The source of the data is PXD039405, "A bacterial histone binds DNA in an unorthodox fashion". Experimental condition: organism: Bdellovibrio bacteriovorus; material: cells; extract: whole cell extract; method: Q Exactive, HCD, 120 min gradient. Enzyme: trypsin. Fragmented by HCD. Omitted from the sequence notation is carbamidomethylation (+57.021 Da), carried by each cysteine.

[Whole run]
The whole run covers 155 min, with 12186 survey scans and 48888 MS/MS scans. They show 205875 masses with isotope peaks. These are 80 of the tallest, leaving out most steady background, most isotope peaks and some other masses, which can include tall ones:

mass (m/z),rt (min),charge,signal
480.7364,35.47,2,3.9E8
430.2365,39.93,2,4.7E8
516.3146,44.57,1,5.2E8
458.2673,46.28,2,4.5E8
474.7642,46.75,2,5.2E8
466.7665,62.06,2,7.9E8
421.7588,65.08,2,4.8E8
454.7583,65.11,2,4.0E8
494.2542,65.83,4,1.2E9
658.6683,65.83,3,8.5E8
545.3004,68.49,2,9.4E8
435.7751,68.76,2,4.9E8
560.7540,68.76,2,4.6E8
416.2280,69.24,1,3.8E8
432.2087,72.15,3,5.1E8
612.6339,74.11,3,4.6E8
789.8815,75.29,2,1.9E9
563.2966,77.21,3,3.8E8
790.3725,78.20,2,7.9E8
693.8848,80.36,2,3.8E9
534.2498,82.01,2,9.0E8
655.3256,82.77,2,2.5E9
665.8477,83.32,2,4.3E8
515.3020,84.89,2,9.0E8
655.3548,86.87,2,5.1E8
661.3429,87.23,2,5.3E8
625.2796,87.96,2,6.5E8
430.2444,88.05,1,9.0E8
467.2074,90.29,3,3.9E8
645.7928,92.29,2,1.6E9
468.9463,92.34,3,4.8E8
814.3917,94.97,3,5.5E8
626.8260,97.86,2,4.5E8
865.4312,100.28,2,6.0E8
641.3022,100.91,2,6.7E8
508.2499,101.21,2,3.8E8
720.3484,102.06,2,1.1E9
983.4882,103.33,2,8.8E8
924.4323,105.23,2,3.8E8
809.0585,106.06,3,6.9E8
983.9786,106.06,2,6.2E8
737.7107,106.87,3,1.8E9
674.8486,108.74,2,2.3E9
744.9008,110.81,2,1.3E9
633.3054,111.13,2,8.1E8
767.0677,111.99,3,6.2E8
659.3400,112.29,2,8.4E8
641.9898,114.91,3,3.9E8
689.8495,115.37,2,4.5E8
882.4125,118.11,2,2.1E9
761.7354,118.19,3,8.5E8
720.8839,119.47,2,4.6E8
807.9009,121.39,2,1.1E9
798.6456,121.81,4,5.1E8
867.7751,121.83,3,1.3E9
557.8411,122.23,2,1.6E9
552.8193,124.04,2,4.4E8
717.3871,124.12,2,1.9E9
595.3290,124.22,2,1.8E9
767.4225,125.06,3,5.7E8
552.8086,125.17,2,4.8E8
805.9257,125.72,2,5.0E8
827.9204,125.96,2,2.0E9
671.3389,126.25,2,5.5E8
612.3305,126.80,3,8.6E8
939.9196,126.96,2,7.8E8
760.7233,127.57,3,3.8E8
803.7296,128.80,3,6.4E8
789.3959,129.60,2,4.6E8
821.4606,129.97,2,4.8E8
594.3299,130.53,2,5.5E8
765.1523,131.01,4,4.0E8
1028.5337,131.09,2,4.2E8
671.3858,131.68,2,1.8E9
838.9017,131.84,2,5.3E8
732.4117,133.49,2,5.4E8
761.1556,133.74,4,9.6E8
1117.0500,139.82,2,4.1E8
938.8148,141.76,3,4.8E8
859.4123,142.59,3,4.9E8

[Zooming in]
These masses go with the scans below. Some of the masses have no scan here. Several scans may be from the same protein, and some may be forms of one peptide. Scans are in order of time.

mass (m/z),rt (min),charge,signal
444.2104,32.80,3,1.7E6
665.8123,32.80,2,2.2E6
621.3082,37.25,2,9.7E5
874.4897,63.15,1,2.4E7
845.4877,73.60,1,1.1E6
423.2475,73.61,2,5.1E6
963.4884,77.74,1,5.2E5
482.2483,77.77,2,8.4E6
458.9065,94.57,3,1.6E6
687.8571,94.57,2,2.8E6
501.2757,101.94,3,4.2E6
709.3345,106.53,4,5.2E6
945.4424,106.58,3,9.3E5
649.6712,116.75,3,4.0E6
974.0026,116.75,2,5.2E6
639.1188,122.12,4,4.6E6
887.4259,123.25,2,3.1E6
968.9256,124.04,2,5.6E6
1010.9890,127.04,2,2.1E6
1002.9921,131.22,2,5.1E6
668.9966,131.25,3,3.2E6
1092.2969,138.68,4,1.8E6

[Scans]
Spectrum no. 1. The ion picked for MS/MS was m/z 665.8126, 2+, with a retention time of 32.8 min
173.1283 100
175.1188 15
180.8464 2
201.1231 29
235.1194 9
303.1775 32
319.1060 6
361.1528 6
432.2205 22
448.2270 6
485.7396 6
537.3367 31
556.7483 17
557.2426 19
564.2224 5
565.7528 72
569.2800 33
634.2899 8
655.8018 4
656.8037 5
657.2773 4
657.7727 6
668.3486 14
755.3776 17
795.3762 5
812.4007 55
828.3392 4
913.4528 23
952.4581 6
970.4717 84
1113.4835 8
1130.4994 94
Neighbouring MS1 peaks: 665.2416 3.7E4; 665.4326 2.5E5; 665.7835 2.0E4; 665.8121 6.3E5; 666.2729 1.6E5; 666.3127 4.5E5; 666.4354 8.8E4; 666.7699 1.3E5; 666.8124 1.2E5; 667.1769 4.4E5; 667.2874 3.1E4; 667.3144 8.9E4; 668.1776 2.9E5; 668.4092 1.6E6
Peaks accounted for:
- y1, 175.12
- y2, 303.18
- y3, 432.22
- y4, 569.28
- y5, 668.35
- y6, 755.38
- y7, 812.40
- y8, 913.45
- y9, 970.47
- y9(2+), 485.74
- y10, 1130.50
- y10(2+), 565.75
- b2, 201.12
- b3, 361.15
- y7-17, 795.38
- y8-18(2+), 448.23
- y9-18, 952.46
- y10-17, 1113.48
- y10-18(2+), 556.75
- y10-17(2+), 557.24
- a2, 173.13
- p-18(2+), 656.80
- CGT internal, 319.11
Peptide call: TVCGTGSVHEQR
Confidence: 0.99
Not ruled out: nothing close

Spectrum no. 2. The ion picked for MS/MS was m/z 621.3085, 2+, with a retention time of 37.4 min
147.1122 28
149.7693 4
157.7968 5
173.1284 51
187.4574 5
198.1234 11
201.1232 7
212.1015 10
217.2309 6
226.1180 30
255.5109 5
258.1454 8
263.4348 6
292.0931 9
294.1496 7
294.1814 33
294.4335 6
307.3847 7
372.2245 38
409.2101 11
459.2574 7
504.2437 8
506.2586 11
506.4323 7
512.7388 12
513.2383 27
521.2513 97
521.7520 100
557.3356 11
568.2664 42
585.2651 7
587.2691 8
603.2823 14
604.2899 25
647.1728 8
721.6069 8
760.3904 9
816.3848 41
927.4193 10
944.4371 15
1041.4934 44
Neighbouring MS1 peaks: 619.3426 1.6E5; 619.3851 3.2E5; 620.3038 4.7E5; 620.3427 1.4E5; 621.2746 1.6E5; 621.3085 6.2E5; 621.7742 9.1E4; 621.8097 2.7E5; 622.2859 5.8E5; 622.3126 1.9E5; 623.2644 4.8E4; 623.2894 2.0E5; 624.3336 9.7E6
Peaks accounted for:
- y1, 147.11
- y3, 372.22
- y4, 459.26
- y7, 816.38
- y8, 944.44
- y9, 1041.49
- y9(2+), 521.25
- b2, 201.12
- y2-17, 258.15
- y8-17, 927.42
- y9-17(2+), 512.74
- b4-17, 409.21
- a2, 173.13
- PQ-28 internal, 198.12
- PQ internal, 226.12
- y9(2+) 13C, 521.75
Peptide call: SLPQDQNSPQK
Confidence: 0.99
Not ruled out: nothing close

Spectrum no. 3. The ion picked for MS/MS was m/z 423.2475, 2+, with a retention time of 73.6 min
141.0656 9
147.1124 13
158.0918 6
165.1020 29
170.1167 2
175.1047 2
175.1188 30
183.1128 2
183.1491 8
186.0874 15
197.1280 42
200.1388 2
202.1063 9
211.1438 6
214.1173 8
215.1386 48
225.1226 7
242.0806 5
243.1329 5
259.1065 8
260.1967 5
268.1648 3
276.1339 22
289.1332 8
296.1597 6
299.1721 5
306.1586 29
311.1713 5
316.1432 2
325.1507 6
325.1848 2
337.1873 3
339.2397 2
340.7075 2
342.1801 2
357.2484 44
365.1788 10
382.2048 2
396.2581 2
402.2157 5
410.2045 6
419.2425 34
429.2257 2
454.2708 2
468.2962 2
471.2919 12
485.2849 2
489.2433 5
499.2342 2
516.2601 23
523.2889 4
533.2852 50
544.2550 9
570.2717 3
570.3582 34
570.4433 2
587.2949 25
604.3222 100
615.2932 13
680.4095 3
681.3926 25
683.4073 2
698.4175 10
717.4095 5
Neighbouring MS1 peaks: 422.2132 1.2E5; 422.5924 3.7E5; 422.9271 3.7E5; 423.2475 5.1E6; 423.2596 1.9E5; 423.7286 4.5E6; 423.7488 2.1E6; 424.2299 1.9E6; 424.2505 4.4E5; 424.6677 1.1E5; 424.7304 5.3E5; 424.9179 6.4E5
Peaks accounted for:
- y1, 147.11
- y2, 260.20
- y3, 357.25
- y4, 471.29
- y5, 570.36
- y6, 698.42
- b2, 276.13
- b4, 489.24
- y3-18, 339.24
- y6-17, 681.39
- b2-17, 259.11
- VNP internal, 311.17
- NPL internal, 325.18
Peptide call: FQVNPLK
Confidence: 0.99
Not ruled out: nothing close

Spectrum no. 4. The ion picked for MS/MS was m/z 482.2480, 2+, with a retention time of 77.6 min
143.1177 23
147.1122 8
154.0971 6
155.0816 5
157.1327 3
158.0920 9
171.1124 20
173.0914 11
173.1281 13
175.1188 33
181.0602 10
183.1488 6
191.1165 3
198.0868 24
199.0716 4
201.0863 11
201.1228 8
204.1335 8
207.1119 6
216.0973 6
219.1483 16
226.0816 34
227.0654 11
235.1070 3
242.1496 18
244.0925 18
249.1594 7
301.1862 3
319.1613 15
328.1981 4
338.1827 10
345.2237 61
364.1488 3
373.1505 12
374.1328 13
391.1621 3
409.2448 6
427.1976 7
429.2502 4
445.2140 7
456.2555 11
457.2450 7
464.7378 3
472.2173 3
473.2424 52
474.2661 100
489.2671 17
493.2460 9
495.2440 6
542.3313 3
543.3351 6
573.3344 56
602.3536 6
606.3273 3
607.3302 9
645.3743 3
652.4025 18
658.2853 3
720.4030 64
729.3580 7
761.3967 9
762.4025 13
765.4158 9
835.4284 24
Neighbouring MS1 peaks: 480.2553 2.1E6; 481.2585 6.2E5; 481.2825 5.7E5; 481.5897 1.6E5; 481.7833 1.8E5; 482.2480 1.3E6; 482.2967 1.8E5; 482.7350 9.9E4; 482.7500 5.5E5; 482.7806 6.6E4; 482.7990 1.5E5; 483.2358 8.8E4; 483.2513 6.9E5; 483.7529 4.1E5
Peaks accounted for:
- y1, 175.12
- y3, 345.22
- y4, 474.27
- y5, 573.33
- y6, 720.40
- y7, 835.43
- b2, 244.09
- b3, 391.16
- y1-17, 158.09
- y3-17, 328.20
- y4-18, 456.26
- b2-18, 226.08
- b2-17, 227.07
- b3-18, 373.15
- b3-17, 374.13
- b4-18, 472.22
- b6-18, 658.29
- a2, 216.10
- p-18(2+), 473.24
- GI-28 internal, 143.12
- GI internal, 171.11
Peptide call: QDFVEGIR
Confidence: 0.99
Not ruled out: nothing close

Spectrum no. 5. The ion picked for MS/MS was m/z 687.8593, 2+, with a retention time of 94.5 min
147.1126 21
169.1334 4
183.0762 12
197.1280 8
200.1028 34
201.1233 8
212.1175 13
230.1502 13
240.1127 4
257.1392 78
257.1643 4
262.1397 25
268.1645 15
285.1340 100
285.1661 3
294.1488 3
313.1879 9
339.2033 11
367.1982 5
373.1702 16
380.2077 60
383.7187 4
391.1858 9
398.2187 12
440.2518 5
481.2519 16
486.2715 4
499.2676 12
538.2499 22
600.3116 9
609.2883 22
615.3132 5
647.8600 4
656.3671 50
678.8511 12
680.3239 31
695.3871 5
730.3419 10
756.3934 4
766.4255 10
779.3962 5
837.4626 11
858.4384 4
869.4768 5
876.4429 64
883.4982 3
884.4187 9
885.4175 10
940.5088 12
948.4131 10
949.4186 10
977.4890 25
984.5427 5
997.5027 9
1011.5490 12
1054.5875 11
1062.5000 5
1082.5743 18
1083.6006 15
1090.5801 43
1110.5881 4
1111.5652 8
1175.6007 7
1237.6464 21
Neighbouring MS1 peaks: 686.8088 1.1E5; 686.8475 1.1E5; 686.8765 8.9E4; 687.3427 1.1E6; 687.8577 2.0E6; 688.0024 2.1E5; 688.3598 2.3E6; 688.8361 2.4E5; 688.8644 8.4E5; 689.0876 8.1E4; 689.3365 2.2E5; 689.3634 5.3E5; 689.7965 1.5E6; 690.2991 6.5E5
Peaks accounted for:
- y1, 147.11
- y2, 262.14
- y3, 391.19
- y4, 538.25
- y5, 609.29
- y6, 680.32
- y7, 779.40
- y8, 876.44
- y9, 977.49
- y10, 1090.58
- y11, 1237.65
- b2, 285.13
- b3, 398.22
- b4, 499.27
- b6, 695.39
- b7, 766.43
- b7(2+), 383.72
- b8, 837.46
- y3-18, 373.17
- y8-18, 858.44
- b3-18, 380.21
- b4-18, 481.25
- a2, 257.14
- p-18(2+), 678.85
- PV-28 internal, 169.13
- PV internal, 197.13
- PVA internal, 268.16
- PVAA internal, 339.20
- PVAAF internal, 486.27
- PVAAFE internal, 615.31
Peptide call: HFLTPVAAFEDK
Confidence: 0.99
Not ruled out: nothing close

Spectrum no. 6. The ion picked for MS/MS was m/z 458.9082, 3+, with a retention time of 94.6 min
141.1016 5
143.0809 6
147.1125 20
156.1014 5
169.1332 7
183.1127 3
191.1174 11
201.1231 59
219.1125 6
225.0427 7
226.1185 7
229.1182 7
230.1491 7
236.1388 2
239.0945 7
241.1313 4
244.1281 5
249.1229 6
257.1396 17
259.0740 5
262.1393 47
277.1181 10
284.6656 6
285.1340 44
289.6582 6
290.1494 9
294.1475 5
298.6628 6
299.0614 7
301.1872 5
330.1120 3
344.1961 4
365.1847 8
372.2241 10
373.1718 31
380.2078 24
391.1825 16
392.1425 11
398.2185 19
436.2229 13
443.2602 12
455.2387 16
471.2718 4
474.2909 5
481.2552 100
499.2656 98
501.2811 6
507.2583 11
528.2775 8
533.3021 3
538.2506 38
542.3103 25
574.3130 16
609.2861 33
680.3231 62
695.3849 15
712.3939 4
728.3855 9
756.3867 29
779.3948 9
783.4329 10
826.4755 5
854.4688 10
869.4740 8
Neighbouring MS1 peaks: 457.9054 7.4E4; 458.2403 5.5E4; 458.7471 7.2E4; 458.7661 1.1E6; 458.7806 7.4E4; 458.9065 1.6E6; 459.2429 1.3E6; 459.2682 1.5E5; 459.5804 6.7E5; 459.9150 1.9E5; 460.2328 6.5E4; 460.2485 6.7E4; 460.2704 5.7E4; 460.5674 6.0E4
The same neutral mass as scan 5, in a different charge state and at about the same time. The peaks in common include that scan's b6, y1, y2, y3, y4, y5, y6 and y7.
Peaks accounted for:
- y1, 147.11
- y2, 262.14
- y3, 391.18
- y4, 538.25
- y5, 609.29
- y6, 680.32
- y7, 779.39
- b2, 285.13
- b3, 398.22
- b4, 499.27
- b5(2+), 298.66
- b6, 695.38
- y2-18, 244.13
- y3-18, 373.17
- b3-18, 380.21
- b4-18, 481.26
- b4-18(2+), 241.13
- b5-18(2+), 289.66
- a2, 257.14
- a4, 471.27
- AA internal, 143.08
- AF-28 internal, 191.12
- AF internal, 219.11
- FE-28 internal, 249.12
- FE internal, 277.12
- AAF internal, 290.15
- FED internal, 392.14
Peptide call: HFLTPVAAFEDK
Confidence: 0.99
Not ruled out: nothing close

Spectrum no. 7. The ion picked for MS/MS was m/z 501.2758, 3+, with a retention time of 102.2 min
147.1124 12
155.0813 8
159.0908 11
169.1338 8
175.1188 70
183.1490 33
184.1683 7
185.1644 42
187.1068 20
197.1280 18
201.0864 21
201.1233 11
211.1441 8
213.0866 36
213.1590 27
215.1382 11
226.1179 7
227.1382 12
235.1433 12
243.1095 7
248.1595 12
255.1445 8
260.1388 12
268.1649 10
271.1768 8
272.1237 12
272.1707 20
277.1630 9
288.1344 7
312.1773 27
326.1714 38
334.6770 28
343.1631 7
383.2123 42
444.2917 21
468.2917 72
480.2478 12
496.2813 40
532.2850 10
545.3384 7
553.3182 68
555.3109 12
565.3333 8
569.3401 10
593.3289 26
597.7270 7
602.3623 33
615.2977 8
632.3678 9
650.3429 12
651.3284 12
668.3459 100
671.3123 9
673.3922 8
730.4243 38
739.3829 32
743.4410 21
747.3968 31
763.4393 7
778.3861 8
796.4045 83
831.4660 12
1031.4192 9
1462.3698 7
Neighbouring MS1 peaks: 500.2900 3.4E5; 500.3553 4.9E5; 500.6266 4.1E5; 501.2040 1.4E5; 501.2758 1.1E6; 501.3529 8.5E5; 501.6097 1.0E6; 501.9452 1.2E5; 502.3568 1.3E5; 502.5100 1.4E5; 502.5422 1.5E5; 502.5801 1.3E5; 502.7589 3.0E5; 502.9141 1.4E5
Peaks accounted for:
- y1, 175.12
- y2, 312.18
- y3, 383.21
- y5, 553.32
- y5(2+), 277.16
- y6, 668.35
- y6(2+), 334.68
- y7, 739.38
- y8, 796.40
- y11(2+), 532.29
- b2, 211.14
- b3, 326.17
- b6, 593.33
- b8, 763.44
- a2, 183.15
- a6, 565.33
- GP internal, 155.08
- PD internal, 213.09
- LGP internal, 268.16
- PDLGP internal, 480.25
Peptide call: LPDLGPIGAN(deam)GLAHR
Confidence: 0.98
Not ruled out: nothing close

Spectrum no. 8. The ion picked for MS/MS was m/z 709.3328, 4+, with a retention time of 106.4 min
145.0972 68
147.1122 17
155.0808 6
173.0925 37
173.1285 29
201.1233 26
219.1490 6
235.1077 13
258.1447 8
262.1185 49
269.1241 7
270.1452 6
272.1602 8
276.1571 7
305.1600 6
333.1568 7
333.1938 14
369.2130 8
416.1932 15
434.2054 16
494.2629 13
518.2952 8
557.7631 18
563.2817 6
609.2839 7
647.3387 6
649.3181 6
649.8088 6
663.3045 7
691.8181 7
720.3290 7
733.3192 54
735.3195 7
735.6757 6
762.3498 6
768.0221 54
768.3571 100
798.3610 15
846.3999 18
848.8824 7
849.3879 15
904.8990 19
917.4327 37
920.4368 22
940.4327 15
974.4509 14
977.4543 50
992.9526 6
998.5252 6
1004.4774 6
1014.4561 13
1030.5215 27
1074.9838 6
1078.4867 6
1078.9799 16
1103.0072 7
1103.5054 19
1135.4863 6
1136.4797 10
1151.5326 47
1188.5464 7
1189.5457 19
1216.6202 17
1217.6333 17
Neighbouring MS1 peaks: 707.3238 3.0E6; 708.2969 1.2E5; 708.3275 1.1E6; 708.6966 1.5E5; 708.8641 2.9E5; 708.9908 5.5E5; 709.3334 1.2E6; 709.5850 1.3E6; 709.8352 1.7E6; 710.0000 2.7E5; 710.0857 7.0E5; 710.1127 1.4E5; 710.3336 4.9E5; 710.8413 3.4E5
Peaks accounted for:
- y1, 147.11
- y2, 276.16
- y4, 494.26
- y5, 609.28
- y8, 920.44
- y9, 977.45
- y10(2+), 557.76
- y15(2+), 848.88
- y21(2+), 1103.01
- y21(3+), 735.68
- y22(2+), 1151.53
- y22(3+), 768.02
- b2, 173.09
- b5, 434.21
- y2-18, 258.14
- b2-18, 155.08
- b4-18, 269.12
- b5-18, 416.19
- a2, 145.10
- GGF internal, 262.12
- AGGF internal, 333.16
- y22(3+) 13C, 768.36
Peptide call: TAGGFVPGGGSLHNFYSAHGPDVDAFEK
Confidence: 0.90
Not ruled out: nothing close

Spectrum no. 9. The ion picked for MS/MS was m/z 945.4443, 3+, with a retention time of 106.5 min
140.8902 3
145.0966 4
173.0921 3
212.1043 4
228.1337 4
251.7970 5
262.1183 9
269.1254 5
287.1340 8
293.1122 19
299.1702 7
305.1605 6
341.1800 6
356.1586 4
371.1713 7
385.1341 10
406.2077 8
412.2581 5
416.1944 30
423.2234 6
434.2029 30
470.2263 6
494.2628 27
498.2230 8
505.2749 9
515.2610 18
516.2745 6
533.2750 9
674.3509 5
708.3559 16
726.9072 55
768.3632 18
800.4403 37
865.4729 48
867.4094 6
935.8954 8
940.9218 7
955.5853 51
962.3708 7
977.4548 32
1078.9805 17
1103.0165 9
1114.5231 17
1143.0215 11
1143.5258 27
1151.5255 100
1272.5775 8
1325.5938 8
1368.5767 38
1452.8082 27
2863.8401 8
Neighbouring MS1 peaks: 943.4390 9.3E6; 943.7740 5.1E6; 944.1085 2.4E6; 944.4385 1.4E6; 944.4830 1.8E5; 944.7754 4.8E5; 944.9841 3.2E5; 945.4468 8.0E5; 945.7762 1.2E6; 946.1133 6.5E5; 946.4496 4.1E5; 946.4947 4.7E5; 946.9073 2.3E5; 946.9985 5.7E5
The same neutral mass as scan 8, in a different charge state and at about the same time. The peaks in common include that scan's b2, b5, y4, y9, y21(2+) and y22(2+).
Peaks accounted for:
- y3, 423.22
- y4, 494.26
- y6, 708.36
- y9, 977.45
- y10, 1114.52
- y12, 1272.58
- y21(2+), 1103.02
- y22(2+), 1151.53
- b2, 173.09
- b4, 287.13
- b5, 434.20
- b6, 533.28
- y22-17(2+), 1143.02
- b3-18, 212.10
- b4-18, 269.13
- b5-18, 416.19
- b6-18, 515.26
- a2, 145.10
- a5, 406.21
- a6, 505.27
- NF internal, 262.12
- PGGGS internal, 356.16
- PDVDA internal, 498.22
- y22-17(2+) 13C, 1143.53
Peptide call: TAGGFVPGGGSLHNFYSAHGPDVDAFEK
Confidence: 0.90
Not ruled out: nothing close

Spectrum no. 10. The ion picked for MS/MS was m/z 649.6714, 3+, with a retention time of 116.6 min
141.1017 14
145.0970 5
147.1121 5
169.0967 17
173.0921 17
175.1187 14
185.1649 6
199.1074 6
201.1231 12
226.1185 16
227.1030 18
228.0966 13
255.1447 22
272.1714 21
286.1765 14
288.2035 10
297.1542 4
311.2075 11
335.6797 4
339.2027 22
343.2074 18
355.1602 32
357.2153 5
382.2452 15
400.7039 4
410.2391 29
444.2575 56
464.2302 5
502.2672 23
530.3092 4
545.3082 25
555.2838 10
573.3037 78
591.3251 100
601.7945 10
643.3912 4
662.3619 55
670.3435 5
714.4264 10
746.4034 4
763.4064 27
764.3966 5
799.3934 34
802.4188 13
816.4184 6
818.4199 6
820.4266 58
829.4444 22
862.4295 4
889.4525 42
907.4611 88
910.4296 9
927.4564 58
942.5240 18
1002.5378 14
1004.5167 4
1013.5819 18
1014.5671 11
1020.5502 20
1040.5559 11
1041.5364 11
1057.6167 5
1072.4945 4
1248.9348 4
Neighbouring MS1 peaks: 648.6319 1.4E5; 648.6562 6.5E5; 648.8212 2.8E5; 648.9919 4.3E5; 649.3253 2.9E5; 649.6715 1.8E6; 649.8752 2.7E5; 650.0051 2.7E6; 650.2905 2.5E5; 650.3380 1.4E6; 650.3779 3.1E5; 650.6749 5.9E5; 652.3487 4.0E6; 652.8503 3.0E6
Peaks accounted for:
- y1, 175.12
- y2, 272.17
- y3, 343.21
- y4, 444.26
- y5, 591.33
- y6, 662.36
- y7, 763.41
- y8, 820.43
- y9, 907.46
- y10, 1020.55
- b2, 169.10
- b4, 297.15
- b5, 410.24
- b6, 573.30
- b7, 670.34
- b8, 799.39
- b9, 927.46
- b10, 1040.56
- y2-17, 255.14
- y8-18, 802.42
- y9-18, 889.45
- y10-18, 1002.54
- y10-17(2+), 502.27
- b6-18, 555.28
- b9-17, 910.43
- a2, 141.10
- a5, 382.25
- a6, 545.31
- TA-28 internal, 145.10
- TA internal, 173.09
- PE-28 internal, 199.11
- LS internal, 201.12
- PAG internal, 226.12
- PE internal, 227.10
- PAGL internal, 339.20
- PEQ internal, 355.16
Peptide call: APAGLYPEQLSGTAFTAPR
Confidence: 0.98
Not ruled out: nothing close

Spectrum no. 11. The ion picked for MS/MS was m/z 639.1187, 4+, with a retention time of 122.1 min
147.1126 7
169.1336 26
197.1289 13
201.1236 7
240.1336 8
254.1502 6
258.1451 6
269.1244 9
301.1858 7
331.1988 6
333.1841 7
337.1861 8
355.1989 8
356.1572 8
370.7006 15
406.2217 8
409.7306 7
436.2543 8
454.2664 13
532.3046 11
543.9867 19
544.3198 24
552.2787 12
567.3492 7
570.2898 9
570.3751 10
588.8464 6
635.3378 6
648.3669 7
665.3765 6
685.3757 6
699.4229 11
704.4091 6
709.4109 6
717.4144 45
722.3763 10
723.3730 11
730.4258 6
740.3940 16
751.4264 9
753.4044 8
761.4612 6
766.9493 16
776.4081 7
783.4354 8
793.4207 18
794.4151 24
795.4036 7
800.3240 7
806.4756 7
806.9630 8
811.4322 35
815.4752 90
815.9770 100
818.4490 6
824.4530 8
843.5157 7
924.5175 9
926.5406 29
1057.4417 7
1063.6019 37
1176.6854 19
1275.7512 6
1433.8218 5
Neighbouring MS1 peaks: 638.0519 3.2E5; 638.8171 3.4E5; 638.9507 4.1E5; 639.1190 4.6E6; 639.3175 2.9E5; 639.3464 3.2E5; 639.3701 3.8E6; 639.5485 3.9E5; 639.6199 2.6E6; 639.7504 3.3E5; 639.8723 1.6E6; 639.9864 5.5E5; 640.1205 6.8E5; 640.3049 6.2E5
Peaks accounted for: no assignments
Peptide call: not identified

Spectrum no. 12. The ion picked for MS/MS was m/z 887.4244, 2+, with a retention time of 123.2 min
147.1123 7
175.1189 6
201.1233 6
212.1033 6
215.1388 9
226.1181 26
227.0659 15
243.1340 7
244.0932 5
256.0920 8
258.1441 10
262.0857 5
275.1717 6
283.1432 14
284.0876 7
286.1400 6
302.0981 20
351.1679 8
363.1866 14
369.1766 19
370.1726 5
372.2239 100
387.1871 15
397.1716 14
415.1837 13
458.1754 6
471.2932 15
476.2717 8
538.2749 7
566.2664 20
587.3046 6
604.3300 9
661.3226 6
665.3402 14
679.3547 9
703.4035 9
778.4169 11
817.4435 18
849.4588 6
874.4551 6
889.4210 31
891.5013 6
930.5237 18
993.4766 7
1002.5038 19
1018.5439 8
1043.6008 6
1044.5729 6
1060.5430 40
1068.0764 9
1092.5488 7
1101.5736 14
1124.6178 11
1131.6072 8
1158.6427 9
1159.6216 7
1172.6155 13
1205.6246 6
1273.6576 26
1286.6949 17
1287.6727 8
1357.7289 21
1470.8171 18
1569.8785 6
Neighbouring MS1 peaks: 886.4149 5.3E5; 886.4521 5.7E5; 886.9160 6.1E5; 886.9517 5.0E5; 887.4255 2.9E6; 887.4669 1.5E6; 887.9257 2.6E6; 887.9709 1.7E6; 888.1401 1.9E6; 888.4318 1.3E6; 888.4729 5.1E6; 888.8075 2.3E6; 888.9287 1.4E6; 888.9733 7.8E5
Peaks accounted for:
- y1, 147.11
- y2, 275.17
- y3, 372.22
- y4, 471.29
- y10, 1131.61
- b3, 458.18
- y2-17, 258.14
- a2, 283.14
- ADG internal, 244.09
Peptide call: YFM(ox)NADGDFLLVPQK
Confidence: 0.90
Not ruled out: nothing close
Apparently also in the isolation window: EDGLIVTNNHVIAGADIINVQLSEK (3+), giving b3 302.10, y3 363.19, b4 415.18, y4 476.27, y5 604.33, y6 703.40, y7 817.44, y8 930.52, y10 1158.64, y12 1286.69, y13 1357.73, y14 1470.82, y15 1569.88

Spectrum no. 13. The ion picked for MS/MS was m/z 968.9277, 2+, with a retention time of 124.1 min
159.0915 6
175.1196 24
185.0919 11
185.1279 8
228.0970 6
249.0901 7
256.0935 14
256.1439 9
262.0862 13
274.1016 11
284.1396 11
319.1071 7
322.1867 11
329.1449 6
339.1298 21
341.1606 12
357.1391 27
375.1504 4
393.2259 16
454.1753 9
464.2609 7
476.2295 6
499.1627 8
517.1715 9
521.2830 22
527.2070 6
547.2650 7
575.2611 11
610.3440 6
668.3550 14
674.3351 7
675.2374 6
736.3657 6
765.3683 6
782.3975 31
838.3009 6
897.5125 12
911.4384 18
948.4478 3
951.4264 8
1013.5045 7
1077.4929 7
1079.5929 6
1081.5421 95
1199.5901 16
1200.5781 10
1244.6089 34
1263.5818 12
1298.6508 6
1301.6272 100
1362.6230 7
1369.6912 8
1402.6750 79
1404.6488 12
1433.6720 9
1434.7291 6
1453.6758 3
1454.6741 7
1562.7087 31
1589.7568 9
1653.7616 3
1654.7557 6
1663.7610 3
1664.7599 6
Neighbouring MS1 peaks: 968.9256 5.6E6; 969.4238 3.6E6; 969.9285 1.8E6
Peaks accounted for:
- y1, 175.12
- y2, 322.19
- y3, 393.23
- y4, 464.26
- y5, 521.28
- y6, 668.36
- y7, 782.40
- y8, 911.44
- y10, 1081.54
- y11, 1244.61
- y12, 1301.63
- y13, 1402.68
- y14, 1562.71
- y15, 1663.76
- b3, 274.10
- b4, 375.15
- y7-17, 765.37
- y9-17, 951.43
- b3-18, 256.09
- b4-18, 357.14
- b5-18, 517.17
- b7-18, 675.24
- b8-18, 838.30
- TC internal, 262.09
- CTG internal, 319.11
- y15 13C, 1664.76
Peptide call: DGTTCTGYIGENFGAAFR
Confidence: 0.99
Not ruled out: nothing close

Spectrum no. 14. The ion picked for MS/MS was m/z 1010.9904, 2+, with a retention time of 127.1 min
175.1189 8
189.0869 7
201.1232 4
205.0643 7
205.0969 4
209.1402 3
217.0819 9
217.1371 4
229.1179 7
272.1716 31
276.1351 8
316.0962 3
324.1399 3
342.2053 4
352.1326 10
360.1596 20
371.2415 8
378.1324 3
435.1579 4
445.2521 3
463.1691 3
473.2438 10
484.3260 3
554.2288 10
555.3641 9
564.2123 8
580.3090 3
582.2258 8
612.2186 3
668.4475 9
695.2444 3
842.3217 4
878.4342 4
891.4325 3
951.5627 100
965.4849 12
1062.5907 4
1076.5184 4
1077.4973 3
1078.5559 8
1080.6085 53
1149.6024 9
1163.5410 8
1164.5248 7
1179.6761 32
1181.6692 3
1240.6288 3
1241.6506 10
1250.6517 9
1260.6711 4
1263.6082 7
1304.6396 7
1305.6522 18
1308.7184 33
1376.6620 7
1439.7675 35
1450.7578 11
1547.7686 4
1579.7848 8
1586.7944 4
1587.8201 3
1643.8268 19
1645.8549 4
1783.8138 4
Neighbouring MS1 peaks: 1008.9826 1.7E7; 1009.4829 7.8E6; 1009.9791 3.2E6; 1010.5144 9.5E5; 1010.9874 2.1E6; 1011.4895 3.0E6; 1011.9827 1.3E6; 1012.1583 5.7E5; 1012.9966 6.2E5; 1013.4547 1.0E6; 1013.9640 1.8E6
Peaks accounted for:
- y1, 175.12
- y2, 272.17
- y3, 371.24
- y4, 484.33
- y5, 555.36
- y6, 668.45
- y9, 951.56
- y10, 1080.61
- y11, 1179.68
- y12, 1308.72
- y13, 1439.77
- y15, 1643.83
- b3, 378.13
- b4, 435.16
- b5, 582.23
- b7, 842.32
- y10-18, 1062.59
- b5-18, 564.21
- b6-18, 695.24
- a5, 554.23
- EV-28 internal, 201.12
- M(ox)G internal, 205.06
- GF internal, 205.10
- EV internal, 229.12
- M(ox)GF internal, 352.13
- MEV internal, 360.16
Peptide call: TEM(ox)GFMEVEPGEIALVPR
Confidence: 0.99
Not ruled out: nothing close

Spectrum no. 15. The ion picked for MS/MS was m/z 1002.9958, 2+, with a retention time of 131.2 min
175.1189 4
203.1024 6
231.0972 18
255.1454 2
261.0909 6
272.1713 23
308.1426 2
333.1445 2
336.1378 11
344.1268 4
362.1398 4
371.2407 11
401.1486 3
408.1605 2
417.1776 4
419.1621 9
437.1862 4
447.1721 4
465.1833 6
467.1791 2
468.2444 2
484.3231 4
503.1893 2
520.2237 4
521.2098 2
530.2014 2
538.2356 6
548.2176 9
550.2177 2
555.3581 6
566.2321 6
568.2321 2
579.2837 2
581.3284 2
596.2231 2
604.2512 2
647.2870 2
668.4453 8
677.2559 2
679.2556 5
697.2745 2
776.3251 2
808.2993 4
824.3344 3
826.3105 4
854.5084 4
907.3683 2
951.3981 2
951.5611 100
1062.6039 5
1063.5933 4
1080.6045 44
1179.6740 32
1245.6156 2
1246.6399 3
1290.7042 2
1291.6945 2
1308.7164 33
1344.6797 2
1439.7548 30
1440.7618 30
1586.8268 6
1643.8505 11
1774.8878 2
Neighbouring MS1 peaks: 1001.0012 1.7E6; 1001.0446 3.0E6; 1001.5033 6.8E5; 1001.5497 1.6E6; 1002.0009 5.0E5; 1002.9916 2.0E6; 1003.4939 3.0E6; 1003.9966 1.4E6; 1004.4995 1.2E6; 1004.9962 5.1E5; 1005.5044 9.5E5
Relative to scan 14, the neutral mass is about 15.99 Da lighter. Recurring here: that scan's y5, y6, y9, y10, y11, y12, y13 and y15. Shifted by that mass: scan 14's b3 to 362.14, b4 to 419.16, b5 to 566.23.
Peaks accounted for:
- y1, 175.12
- y2, 272.17
- y3, 371.24
- y4, 484.32
- y5, 555.36
- y6, 668.45
- y8, 854.51
- y9, 951.56
- y10, 1080.60
- y11, 1179.67
- y12, 1308.72
- y13, 1439.75
- y14, 1586.83
- y15, 1643.85
- y16, 1774.89
- b2, 231.10
- b3, 362.14
- b4, 419.16
- b5, 566.23
- b6, 697.27
- b7, 826.31
- y2-17, 255.15
- y10-18, 1062.60
- y12-18, 1290.70
- y12-17, 1291.69
- b3-18, 344.13
- b4-18, 401.15
- b5-18, 548.22
- b6-18, 679.26
- b7-18, 808.30
- b8-18, 907.37
- a2, 203.10
- a5, 538.24
- EM internal, 261.09
- MGF internal, 336.14
- FME internal, 408.16
- EMGF internal, 465.18
- MGFM internal, 467.18
- PGEIA internal, 468.24
- PGEIAL internal, 581.33
- y13 13C, 1440.76
Peptide call: TEMGFMEVEPGEIALVPR
Confidence: 0.99
Not ruled out: nothing close

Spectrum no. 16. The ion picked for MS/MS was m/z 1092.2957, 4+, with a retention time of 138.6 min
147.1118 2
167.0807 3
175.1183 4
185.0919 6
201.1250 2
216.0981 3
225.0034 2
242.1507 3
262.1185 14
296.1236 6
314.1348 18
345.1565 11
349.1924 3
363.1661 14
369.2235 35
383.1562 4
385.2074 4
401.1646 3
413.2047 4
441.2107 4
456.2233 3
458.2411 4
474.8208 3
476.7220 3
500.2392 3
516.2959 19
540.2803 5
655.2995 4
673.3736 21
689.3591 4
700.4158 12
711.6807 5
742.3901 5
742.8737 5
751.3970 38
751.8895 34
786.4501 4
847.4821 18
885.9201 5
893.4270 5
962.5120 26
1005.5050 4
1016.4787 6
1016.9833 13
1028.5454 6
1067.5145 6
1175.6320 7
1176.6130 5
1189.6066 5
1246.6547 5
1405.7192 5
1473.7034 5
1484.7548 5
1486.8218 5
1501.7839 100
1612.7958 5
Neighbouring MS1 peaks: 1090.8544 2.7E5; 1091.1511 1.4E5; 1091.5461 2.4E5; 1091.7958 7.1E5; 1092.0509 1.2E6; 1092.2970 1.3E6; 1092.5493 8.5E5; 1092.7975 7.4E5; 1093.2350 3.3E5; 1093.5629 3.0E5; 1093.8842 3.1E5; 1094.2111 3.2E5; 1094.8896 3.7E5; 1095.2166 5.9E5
Peaks accounted for:
- y1, 175.12
- y3, 369.22
- y4, 516.30
- y6, 700.42
- y7, 847.48
- y8, 962.51
- y10, 1175.63
- y11, 1246.65
- y14, 1501.78
- y14(2+), 751.40
- b2, 262.12
- b3, 363.17
- y14-17, 1484.75
- y14-18(2+), 742.39
- y14-17(2+), 742.87
- b3-18, 345.16
- b4-18, 458.24
- b18-18(2+), 1016.48
- b18-17(2+), 1016.98
- PS-18 internal, 167.08
- PS internal, 185.09
- TV internal, 201.13
- NT internal, 216.10
- PSE-18 internal, 296.12
- PSE internal, 314.13
- SPSE internal, 401.16
- DPSI internal, 413.20
- PGTAN internal, 441.21
- PGTANV internal, 540.28
Peptide call: FNTINTVSYDHPDPSIFTVLTSPSEVPGTANVDFAIFPPR isolated at M+3
Confidence: 0.80
Not ruled out: FNTIN(deam)TVSYDHPDPSIFTVLTSPSEVPGTANVDFAIFPPR isolated at M+2 [0.10]

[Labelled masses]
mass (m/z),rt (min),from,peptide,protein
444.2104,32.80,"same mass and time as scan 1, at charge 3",TVCGTGSVHEQR,hmgA
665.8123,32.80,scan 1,TVCGTGSVHEQR,hmgA
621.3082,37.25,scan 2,SLPQDQNSPQK,hmgA
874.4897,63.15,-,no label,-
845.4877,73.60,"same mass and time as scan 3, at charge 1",FQVNPLK,hmgA
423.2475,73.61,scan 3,FQVNPLK,hmgA
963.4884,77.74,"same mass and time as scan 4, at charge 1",QDFVEGIR,hmgA
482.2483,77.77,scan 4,QDFVEGIR,hmgA
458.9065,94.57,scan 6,HFLTPVAAFEDK,hmgA
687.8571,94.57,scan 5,HFLTPVAAFEDK,hmgA
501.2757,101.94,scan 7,LPDLGPIGAN(deam)GLAHR,hmgA
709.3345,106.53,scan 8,TAGGFVPGGGSLHNFYSAHGPDVDAFEK,hmgA
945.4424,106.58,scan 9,TAGGFVPGGGSLHNFYSAHGPDVDAFEK,hmgA
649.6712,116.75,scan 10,APAGLYPEQLSGTAFTAPR,hmgA
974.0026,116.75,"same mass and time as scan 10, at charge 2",APAGLYPEQLSGTAFTAPR,hmgA
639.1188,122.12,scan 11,no label,-
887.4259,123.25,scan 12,YFM(ox)NADGDFLLVPQK,hmgA
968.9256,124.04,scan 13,DGTTCTGYIGENFGAAFR,hmgA
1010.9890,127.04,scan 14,TEM(ox)GFMEVEPGEIALVPR,hmgA
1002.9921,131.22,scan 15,TEMGFMEVEPGEIALVPR,hmgA
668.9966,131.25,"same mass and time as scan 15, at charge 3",TEMGFMEVEPGEIALVPR,hmgA
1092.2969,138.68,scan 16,FNTINTVSYDHPDPSIFTVLTSPSEVPGTANVDFAIFPPR isolated at M+3 (uncertain),hmgA

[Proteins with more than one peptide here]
- Scans 1, 2, 3, 4, 5, 6, 7, 8, 9, 10, 12, 13, 14, 15 and 16: 12 peptides of Homogentisate 1,2-dioxygenase (hmgA, Q6MIH3). These scans cover residues 33-62, 116-135, 152-166, 173-190, 194-233, 235-246, 289-328 and 361-388 of its 441 residues.